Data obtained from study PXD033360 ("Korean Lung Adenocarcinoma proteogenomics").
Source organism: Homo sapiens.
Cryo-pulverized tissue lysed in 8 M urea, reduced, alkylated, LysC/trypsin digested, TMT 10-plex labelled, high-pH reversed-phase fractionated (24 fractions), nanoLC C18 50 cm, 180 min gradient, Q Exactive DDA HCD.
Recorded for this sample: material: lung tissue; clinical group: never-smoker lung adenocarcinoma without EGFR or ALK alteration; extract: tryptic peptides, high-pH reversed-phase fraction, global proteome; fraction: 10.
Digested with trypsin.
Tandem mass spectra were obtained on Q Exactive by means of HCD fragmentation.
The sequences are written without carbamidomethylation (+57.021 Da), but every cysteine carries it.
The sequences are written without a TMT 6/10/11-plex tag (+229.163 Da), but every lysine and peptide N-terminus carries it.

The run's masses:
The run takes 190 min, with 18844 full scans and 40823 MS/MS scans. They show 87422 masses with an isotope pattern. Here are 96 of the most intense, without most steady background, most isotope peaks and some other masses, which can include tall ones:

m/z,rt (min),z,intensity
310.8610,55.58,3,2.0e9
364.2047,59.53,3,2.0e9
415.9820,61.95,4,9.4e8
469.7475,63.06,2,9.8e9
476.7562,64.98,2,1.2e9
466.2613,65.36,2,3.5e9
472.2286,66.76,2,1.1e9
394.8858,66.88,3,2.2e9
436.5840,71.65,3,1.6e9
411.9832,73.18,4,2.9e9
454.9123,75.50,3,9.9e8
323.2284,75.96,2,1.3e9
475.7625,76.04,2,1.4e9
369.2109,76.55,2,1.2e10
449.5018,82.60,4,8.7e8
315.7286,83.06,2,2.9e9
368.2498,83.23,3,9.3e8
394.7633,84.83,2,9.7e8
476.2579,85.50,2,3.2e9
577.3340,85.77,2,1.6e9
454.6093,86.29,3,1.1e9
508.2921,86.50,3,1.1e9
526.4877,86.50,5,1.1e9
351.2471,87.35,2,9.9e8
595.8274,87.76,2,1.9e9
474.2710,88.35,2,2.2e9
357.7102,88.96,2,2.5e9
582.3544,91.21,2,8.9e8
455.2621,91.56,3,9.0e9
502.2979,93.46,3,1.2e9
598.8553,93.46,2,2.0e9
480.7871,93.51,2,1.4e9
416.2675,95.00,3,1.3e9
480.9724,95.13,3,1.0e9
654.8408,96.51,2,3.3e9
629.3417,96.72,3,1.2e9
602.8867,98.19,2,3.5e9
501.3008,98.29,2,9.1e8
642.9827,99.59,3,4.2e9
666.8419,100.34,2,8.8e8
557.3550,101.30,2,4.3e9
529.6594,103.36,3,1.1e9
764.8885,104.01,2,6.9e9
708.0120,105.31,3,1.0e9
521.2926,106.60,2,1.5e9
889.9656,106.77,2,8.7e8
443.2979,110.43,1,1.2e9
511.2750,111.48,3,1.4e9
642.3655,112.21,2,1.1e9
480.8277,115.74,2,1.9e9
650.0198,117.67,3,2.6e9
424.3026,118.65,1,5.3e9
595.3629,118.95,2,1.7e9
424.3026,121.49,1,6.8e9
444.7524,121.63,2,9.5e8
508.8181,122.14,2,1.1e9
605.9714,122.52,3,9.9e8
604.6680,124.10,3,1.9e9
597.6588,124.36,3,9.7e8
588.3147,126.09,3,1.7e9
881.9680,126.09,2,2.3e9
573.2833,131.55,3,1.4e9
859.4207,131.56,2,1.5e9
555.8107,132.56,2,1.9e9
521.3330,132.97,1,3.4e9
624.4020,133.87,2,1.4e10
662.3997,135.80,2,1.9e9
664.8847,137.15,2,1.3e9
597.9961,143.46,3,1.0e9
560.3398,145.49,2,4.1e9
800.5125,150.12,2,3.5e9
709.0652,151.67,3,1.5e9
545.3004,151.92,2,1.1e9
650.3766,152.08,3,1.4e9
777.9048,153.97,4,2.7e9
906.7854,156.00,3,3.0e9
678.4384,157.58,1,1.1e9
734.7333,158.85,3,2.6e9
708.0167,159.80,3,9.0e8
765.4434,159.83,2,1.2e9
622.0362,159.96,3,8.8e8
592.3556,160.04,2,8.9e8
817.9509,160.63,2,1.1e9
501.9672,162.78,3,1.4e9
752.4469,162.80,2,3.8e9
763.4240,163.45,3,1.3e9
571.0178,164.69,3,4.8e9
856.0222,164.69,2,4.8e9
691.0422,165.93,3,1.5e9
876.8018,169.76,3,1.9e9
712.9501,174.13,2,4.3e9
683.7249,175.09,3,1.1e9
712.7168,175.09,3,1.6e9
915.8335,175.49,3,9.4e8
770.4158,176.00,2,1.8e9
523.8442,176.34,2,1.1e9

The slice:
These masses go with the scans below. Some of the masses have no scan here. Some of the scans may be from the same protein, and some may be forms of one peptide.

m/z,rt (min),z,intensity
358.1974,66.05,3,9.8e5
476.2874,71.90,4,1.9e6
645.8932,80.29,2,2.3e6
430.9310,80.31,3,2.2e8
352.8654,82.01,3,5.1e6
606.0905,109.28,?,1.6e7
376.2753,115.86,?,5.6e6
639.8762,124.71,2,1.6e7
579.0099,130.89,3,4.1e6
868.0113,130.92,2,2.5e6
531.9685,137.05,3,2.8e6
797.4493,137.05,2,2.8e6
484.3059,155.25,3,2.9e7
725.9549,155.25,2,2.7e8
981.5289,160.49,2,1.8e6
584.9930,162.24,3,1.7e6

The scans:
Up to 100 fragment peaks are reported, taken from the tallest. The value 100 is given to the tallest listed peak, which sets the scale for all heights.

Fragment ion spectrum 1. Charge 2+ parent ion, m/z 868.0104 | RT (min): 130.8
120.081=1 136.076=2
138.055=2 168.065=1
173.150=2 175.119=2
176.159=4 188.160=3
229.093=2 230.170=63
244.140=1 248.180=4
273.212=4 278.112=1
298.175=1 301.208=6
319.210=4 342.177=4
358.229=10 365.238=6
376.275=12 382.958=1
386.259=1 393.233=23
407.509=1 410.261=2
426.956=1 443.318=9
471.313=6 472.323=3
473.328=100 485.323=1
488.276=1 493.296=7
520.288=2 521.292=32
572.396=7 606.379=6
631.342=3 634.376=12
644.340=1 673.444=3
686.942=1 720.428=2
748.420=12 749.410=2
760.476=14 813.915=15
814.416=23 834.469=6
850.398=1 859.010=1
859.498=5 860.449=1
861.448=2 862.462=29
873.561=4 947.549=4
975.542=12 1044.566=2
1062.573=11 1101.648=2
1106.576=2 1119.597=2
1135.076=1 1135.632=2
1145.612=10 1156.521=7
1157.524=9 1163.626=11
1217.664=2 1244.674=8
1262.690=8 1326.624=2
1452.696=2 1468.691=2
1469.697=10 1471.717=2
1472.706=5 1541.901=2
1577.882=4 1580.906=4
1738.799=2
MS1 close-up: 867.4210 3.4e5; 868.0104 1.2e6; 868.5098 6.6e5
Fragment annotation:
473.33 y2
230.17 intact tag
521.29 b2
862.46 b5
393.23 b1
760.48 y5
975.54 b6
748.42 b4
376.28 y1
634.38 b3
1062.57 b7
1163.63 b8
1145.61 b8-H2O
1244.67 b9-H2O
1262.69 b9
572.40 y3
493.30 a2
834.47 a5
606.38 a3
365.24 a1
859.50 prec-NH3++
342.18 internal-INN
947.55 a6
873.56 y6
673.44 y4
1044.57 b7-H2O
1101.65 y8
1135.63 a8
229.09 internal-NN
136.08 imm Y
720.43 a4
859.01 prec-H2O++
298.18 internal-TVP
Best candidate: YQINNISTVPK
Match confidence: 99%

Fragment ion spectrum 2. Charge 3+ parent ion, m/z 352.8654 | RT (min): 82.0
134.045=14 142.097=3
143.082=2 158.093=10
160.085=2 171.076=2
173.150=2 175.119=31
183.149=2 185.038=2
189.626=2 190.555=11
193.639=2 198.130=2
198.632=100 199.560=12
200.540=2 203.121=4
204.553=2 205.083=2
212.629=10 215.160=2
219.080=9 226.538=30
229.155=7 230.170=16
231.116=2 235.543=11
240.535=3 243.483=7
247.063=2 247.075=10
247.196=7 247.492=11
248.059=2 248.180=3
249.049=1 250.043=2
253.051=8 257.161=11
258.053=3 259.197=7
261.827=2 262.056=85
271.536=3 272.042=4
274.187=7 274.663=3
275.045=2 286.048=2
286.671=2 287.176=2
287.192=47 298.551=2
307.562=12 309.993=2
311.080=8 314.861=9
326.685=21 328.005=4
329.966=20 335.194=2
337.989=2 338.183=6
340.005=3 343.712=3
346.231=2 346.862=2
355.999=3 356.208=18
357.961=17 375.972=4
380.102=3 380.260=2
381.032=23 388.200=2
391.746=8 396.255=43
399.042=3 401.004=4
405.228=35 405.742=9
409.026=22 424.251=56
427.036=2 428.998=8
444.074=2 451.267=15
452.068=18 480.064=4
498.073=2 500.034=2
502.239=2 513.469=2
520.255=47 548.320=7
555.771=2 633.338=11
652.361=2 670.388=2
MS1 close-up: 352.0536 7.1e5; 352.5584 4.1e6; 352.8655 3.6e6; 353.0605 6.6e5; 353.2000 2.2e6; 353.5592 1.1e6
Fragment annotation:
424.25 b2
520.26 y4
287.19 b1
396.26 a2
405.23 y3
175.12 y1
326.69 b4++
230.17 intact tag
633.34 y5
257.16 y2-NH3
212.63 b2++
158.09 y1-NH3
274.19 y2
259.20 a1
652.36 b4
388.20 y3-NH3
502.24 y4-H2O
346.86 prec-H2O+++
Best candidate: GHLDMVR
Match confidence: 99%

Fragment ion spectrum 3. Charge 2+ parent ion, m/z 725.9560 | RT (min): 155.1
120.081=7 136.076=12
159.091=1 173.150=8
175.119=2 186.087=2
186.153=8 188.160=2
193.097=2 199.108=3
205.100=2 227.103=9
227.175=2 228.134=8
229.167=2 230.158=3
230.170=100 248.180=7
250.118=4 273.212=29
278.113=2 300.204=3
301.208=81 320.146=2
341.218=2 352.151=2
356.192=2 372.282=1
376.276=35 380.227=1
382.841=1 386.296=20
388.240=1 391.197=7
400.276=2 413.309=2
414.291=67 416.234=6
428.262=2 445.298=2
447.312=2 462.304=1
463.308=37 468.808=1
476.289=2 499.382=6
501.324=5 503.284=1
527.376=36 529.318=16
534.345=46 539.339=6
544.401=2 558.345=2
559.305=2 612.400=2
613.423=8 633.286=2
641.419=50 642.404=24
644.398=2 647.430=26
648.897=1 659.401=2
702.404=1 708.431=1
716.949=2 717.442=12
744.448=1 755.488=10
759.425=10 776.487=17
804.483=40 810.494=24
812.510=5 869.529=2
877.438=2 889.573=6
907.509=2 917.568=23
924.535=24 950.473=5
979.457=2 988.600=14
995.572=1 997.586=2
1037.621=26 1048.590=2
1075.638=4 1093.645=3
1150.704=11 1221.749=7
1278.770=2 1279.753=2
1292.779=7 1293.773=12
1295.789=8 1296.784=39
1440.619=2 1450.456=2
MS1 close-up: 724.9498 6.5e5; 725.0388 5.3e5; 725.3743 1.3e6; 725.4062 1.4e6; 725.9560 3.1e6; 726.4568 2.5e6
Fragment annotation:
230.17 intact tag
301.21 b1
414.29 b2
641.42 b4
534.35 y3
804.48 b5
463.31 y2
527.38 b3
376.28 y1
273.21 a1
647.43 y4
1037.62 y7
924.54 y6
810.49 y5
917.57 b6
386.30 a2
776.49 a5
988.60 b7
717.44 prec-NH3++
136.08 imm Y
1150.70 y8
613.42 a4
228.13 internal-LN
391.20 internal-LNY
499.38 a3
889.57 a6
250.12 internal-NY-CO
1075.64 b8
278.11 internal-NY
716.95 prec-H2O++
907.51 y6-NH3
445.30 y2-H2O
341.22 internal-ILN
227.18 internal-IL
Best candidate: AILNYIASK
Match confidence: 99%
Probably co-isolated: GEILIGGQSVTMGYYK, 3+, precursor 725.41. Ions: b2 416.23, b3 529.32, y2 539.34, b4 642.40, y3 702.40, b5 755.49, y4 759.43, b6 812.51, b7 869.53, b8 997.59

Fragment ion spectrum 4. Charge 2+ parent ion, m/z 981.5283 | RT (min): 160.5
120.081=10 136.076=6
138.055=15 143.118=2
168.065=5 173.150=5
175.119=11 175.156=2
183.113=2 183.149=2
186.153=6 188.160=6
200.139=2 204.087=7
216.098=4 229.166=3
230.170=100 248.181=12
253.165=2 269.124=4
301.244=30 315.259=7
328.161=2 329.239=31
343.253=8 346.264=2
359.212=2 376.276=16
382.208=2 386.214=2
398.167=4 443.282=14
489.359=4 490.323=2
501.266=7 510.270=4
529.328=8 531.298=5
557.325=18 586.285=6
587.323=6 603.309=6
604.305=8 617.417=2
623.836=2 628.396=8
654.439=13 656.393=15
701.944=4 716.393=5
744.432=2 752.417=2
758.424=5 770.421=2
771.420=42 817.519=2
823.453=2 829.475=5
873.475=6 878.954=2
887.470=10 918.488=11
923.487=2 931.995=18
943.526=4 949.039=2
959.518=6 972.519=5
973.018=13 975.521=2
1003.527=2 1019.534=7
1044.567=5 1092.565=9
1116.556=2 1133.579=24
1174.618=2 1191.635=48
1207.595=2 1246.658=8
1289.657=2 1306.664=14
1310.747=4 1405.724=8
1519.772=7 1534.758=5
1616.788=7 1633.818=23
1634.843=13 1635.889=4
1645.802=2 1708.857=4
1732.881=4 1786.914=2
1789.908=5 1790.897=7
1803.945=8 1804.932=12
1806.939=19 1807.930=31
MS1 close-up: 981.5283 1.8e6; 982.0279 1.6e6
Fragment annotation:
230.17 intact tag
1191.64 y10
771.42 b5
329.24 b1
301.24 a1
1133.58 b8
1633.82 y14
557.33 b3
656.39 b4
443.28 b2
1306.66 y11
973.02 prec-NH3++
918.49 b6
887.47 b13++
120.08 imm F
1405.72 y12
628.40 a4
529.33 a3
1246.66 b9
1616.79 y14-NH3
1519.77 y13
1019.53 b7
603.31 y5
586.29 y5-NH3
716.39 y6
972.52 prec-H2O++
758.42 b11++
829.48 y7
1044.57 y9
216.10 internal-TN
943.53 y8
1174.62 y10-NH3
878.95 b13-NH3++
328.16 internal-NNV
1116.56 b8-NH3
Best candidate: VNNVDFTNIIREEAV
Match confidence: 99%

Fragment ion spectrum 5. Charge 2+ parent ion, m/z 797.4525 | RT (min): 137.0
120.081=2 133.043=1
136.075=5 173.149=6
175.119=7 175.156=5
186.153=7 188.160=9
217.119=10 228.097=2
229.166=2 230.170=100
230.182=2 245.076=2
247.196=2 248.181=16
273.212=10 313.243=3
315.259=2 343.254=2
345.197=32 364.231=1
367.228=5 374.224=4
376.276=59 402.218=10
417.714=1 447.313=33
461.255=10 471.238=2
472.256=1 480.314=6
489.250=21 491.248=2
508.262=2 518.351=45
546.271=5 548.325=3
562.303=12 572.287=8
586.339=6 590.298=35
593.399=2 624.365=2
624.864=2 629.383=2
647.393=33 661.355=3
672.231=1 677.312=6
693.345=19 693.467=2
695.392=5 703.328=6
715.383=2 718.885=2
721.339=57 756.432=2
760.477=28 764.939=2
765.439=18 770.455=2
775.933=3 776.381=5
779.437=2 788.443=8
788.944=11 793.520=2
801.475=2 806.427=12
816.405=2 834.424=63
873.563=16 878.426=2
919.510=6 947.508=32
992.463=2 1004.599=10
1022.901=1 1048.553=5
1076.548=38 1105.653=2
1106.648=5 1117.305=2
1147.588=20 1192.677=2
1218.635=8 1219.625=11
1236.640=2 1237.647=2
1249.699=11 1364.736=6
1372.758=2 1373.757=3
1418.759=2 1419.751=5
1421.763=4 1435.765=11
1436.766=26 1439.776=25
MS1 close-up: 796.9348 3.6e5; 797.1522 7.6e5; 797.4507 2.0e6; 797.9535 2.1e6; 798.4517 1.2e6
Fragment annotation:
230.17 intact tag
834.42 b6
376.28 y1
721.34 b5
518.35 y3
1076.55 b8
590.30 b4
447.31 y2
647.39 y4
345.20 b1
947.51 b7
760.48 y5
489.25 b3
1147.59 b9
693.35 a5
873.56 y6
806.43 a6
562.30 a4
1249.70 y10
788.94 prec-NH3++
461.26 a3
402.22 b2
1004.60 y7
1218.64 b10
788.44 prec-H2O++
572.29 b4-H2O
703.33 b5-H2O
919.51 a7
1048.55 a8
374.22 a2
1192.68 y9
1105.65 y8
629.38 y4-H2O
816.41 b6-H2O
471.24 b3-H2O
Best candidate: DGSTMLIEAAK
Match confidence: 99%

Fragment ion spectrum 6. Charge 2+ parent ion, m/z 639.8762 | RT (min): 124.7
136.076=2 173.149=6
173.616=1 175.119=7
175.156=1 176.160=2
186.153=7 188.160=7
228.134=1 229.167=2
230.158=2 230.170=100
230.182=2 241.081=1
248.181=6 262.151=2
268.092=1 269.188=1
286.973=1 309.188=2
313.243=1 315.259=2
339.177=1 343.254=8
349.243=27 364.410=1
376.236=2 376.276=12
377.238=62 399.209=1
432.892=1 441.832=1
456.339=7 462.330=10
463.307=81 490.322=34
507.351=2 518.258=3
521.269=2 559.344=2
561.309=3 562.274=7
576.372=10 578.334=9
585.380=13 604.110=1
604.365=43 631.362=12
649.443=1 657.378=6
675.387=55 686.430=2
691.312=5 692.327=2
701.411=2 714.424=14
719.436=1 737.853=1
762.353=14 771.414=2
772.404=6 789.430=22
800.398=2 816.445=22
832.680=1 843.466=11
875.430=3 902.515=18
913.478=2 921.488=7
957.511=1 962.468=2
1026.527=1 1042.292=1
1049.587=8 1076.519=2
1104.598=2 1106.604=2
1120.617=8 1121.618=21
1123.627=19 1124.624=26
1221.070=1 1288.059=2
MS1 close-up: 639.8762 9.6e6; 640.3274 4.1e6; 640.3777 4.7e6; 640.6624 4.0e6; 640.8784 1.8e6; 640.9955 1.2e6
Fragment annotation:
230.17 intact tag
463.31 y2
377.24 b1
675.39 y4
604.37 b3
490.32 b2
349.24 a1
816.45 b5
789.43 y5
902.52 y6
376.28 y1
631.36 prec-NH3++
576.37 a3
462.33 a2
578.33 y3
772.40 y5-NH3
657.38 y4-H2O
561.31 y3-NH3
771.41 y5-H2O
701.41 b4
228.13 internal-LN
Best candidate: FLNPDSK
Match confidence: 99%

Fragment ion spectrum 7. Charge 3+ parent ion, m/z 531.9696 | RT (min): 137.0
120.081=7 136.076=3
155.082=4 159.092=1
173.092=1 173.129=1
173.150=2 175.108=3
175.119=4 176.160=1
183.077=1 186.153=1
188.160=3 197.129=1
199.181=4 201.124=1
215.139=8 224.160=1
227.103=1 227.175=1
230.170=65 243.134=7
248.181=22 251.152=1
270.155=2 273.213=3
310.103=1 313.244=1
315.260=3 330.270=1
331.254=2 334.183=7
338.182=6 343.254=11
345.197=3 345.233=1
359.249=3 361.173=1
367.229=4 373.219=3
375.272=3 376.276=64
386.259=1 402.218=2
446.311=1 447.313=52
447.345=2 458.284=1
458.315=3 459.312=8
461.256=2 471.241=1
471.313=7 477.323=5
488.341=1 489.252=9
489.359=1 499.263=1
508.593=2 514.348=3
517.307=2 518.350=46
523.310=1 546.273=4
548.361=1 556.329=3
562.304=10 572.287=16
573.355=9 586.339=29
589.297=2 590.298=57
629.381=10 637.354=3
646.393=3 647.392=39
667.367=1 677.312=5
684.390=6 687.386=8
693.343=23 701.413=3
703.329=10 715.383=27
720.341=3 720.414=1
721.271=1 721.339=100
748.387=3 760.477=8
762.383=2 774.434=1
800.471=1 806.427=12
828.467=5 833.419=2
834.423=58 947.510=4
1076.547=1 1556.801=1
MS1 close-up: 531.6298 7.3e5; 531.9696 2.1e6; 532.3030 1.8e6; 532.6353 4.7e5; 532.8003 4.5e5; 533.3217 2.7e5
The same neutral mass as scan 5, at another charge and at about the same time. The peaks in common include scan 5's b6, b7, b8, y1, y2, y3, y4 and y5.
Fragment annotation:
721.34 b5
230.17 intact tag
376.28 y1
834.42 b6
590.30 b4
447.31 y2
518.35 y3
647.39 y4
693.34 a5
572.29 b4-H2O
806.43 a6
629.38 y4-H2O
703.33 b5-H2O
562.30 a4
489.25 b3
760.48 y5
215.14 internal-IE-CO
243.13 internal-IE
199.18 internal-LI-CO
947.51 b7
359.25 y1-NH3
345.20 b1
402.22 b2
461.26 a3
1076.55 b8
471.24 b3-H2O
227.18 internal-LI
224.16 y2++
Best candidate: DGSTMLIEAAK
Match confidence: 99%

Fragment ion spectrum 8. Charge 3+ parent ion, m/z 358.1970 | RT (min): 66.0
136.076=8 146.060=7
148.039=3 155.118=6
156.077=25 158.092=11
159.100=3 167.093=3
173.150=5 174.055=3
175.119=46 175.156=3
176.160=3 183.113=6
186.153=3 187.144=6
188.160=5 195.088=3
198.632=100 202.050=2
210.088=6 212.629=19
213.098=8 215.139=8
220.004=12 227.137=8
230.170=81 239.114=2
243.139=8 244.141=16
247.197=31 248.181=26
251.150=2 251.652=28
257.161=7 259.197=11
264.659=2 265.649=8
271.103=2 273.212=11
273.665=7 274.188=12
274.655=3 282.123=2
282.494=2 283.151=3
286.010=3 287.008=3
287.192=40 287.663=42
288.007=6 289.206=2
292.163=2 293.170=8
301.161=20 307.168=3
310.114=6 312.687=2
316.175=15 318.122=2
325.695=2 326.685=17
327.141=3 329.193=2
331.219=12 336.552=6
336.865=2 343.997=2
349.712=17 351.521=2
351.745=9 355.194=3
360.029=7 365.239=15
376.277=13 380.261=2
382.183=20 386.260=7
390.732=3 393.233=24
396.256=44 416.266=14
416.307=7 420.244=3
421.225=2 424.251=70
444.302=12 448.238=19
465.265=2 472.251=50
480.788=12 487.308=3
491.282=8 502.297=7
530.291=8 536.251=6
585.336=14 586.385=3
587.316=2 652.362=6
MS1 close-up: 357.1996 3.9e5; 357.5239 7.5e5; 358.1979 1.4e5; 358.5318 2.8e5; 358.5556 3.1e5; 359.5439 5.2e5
Compared with scan 2, the neutral mass is about 15.99 Da heavier. Shared peaks include that scan's b1, b2, b2++, b4, b4++, y1 and y2. Moved by the same mass: that scan's y3 to 421.23, y4 to 536.25.
Fragment annotation:
230.17 intact tag
424.25 b2
472.25 y4-CH4SO
175.12 y1
396.26 a2
287.19 b1
212.63 b2++
326.69 b4++
585.34 y5-CH4SO
274.19 y2
158.09 y1-NH3
259.20 a1
257.16 y2-NH3
536.25 y4
652.36 b4
336.87 prec-CH4SO+++
421.23 y3
Best candidate: GHLDM(+15.99)VR
Match confidence: 99%

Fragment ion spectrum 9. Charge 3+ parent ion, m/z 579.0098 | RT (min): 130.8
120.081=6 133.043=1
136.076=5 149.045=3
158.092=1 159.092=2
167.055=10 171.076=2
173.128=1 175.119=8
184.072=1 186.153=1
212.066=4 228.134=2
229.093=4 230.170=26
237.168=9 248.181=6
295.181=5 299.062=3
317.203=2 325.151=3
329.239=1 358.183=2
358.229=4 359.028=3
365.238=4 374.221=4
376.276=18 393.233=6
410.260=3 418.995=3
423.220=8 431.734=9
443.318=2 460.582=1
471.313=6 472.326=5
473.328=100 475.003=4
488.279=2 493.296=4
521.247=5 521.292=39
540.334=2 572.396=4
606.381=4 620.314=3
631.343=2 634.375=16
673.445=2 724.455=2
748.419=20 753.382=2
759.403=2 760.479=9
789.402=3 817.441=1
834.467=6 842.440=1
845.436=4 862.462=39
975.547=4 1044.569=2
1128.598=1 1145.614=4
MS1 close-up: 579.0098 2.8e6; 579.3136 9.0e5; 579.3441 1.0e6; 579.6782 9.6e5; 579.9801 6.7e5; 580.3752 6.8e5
Same neutral mass as scan 1, in a different charge state and at about the same time. Recurring here: scan 1's b4, b5, b6, y1, y2, y3, y4 and y5.
Fragment annotation:
473.33 y2
862.46 b5
521.29 b2
230.17 intact tag
748.42 b4
376.28 y1
634.38 b3
237.17 y2++
760.48 y5
393.23 b1
834.47 a5
136.08 imm Y
845.44 b5-NH3
606.38 a3
975.55 b6
493.30 a2
572.40 y3
1145.61 b8-H2O
365.24 a1
229.09 internal-NN
228.13 internal-IN
673.45 y4
1044.57 b7-H2O
Best candidate: YQINNISTVPK
Match confidence: 99%

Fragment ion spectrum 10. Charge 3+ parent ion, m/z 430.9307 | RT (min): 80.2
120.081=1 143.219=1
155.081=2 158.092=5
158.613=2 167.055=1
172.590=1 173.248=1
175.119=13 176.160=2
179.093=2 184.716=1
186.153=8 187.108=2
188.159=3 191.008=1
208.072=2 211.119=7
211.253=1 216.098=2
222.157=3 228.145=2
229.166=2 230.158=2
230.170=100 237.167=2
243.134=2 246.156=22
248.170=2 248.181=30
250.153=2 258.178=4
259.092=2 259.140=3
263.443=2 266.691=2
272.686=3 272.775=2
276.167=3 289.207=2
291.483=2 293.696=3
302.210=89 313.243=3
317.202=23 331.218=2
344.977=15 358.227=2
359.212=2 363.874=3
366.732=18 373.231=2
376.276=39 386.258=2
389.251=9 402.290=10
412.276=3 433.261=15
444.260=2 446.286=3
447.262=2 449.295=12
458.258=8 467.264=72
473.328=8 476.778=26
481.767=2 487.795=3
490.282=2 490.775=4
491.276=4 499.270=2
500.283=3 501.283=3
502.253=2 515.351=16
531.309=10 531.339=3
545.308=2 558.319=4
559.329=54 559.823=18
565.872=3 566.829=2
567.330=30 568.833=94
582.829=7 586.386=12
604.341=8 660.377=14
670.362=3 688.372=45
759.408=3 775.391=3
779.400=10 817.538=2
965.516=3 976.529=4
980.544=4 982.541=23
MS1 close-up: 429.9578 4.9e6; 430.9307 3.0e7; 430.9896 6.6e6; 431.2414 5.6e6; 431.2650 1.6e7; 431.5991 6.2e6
Fragment annotation:
230.17 intact tag
302.21 y3++
559.33 b3
688.37 b4
376.28 y1
317.20 b1
366.73 y4++
515.35 y2-NH3
660.38 a4
586.39 y3-NH3
402.29 a2
458.26 b6++
258.18 y2-NH3++
531.34 a3
670.36 b4-H2O
412.28 b2-H2O
759.41 b5
487.80 y6++
293.70 y3-NH3++
266.69 y2++
289.21 a1
Best candidate: SLEEARK
Match confidence: 90%

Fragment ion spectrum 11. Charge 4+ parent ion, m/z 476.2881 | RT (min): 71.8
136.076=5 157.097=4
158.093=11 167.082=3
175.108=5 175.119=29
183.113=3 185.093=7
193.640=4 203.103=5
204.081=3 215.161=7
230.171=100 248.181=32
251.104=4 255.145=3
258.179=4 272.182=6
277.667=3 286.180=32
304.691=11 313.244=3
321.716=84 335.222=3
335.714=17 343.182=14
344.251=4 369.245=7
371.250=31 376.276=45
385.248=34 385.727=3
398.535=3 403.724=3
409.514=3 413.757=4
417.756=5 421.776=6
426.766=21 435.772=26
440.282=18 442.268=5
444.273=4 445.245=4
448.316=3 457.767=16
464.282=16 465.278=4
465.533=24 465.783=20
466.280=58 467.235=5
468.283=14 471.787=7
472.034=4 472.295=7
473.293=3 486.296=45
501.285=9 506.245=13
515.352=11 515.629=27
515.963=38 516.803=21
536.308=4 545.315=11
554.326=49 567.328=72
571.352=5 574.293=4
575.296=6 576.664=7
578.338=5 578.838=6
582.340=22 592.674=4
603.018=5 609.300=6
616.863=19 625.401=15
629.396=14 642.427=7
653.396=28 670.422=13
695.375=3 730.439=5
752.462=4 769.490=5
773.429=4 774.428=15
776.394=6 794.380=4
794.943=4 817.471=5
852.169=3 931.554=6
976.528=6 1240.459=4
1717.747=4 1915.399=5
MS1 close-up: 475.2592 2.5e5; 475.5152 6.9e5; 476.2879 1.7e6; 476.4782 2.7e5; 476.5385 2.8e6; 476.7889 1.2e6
Fragment annotation:
230.17 intact tag
567.33 y8++
466.28 y6++
554.33 b3-NH3
376.28 y1
486.30 b7++
385.25 b5++
286.18 b3++
653.40 b4-NH3
435.77 b6++
516.80 y7++
426.77 b6-H2O++
616.86 y9++
440.28 b2-NH3
335.71 b4++
457.77 y6-NH3++
629.40 y3-NH3
670.42 b4
515.35 y2-NH3
185.09 internal-PS
642.43 a4
471.79 prec-H2O++++
931.55 y6
578.84 b9++ isotope
769.49 b5
203.10 internal-TT
578.34 b9++
817.47 y5-NH3
730.44 y4-NH3
571.35 b3
417.76 y5++
175.11 internal-TT-CO
472.03 prec-NH3++++
752.46 b5-NH3
193.64 b1++
157.10 internal-PS-CO
258.18 y2-NH3++
277.67 b3-NH3++
167.08 internal-PS-H2O
Best candidate: RANVVTTPSTNRK
Match confidence: 99%

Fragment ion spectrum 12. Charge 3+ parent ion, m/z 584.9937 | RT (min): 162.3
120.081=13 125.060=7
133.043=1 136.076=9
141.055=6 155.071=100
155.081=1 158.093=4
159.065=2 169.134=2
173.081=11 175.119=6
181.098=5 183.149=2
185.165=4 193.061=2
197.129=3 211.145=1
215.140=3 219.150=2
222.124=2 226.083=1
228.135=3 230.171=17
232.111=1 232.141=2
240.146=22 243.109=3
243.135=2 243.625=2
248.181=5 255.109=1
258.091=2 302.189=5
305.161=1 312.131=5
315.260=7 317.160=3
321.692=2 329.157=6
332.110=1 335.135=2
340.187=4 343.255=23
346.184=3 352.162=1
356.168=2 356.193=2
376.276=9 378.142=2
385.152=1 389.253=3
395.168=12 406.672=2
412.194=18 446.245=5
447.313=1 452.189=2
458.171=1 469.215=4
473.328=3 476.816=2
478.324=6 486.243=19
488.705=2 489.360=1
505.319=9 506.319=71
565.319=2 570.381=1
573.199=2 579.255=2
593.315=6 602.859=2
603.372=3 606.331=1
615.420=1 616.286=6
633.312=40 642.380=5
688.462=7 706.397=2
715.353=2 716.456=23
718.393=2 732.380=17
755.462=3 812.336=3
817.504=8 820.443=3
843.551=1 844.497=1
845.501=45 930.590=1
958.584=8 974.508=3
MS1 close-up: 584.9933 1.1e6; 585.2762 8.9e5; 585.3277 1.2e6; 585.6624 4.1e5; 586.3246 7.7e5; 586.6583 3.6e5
Fragment annotation: nothing assigned
Best candidate: no confident match

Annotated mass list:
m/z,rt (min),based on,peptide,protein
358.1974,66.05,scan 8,GHLDM(+15.99)VR,ANKHD1
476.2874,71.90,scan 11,RANVVTTPSTNRK,ANKHD1
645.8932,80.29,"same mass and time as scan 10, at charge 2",SLEEARK,GSTA1 (or a close relative)
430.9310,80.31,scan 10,SLEEARK,GSTA1 (or a close relative)
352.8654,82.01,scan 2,GHLDMVR,ANKHD1
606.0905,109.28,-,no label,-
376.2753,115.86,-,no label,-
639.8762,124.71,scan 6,FLNPDSK,TJP1
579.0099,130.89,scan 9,YQINNISTVPK,TJP1
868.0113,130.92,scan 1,YQINNISTVPK,TJP1
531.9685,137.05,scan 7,DGSTMLIEAAK,ANKHD1 (or a close relative)
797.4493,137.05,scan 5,DGSTMLIEAAK,ANKHD1 (or a close relative)
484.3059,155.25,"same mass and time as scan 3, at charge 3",AILNYIASK,GSTA1 (or a close relative)
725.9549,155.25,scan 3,AILNYIASK,GSTA1 (or a close relative)
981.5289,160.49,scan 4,VNNVDFTNIIREEAV,TJP1
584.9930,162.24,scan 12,no label,-

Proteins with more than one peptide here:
- Scans 1, 4, 6 and 9: 3 peptides of Tight junction protein 1 (TJP1, Q07157). These scans cover residues 470-484, 727-733 and 1602-1612 of its 1748 residues.
- Scans 2, 5, 7, 8 and 11: 3 peptides of Ankyrin repeat and KH domain-containing protein 1 (ANKHD1, Q8IWZ3). These scans cover residues 383-389, 667-677 and 1532-1544 of its 2542 residues. 1 of the peptides could also come from a close relative.
- Scans 3 and 10: 2 peptides of Glutathione S-transferase A1 (GSTA1, P08263). These scans cover residues 70-78 and 212-218 of its 222 residues. Each could also come from a close relative.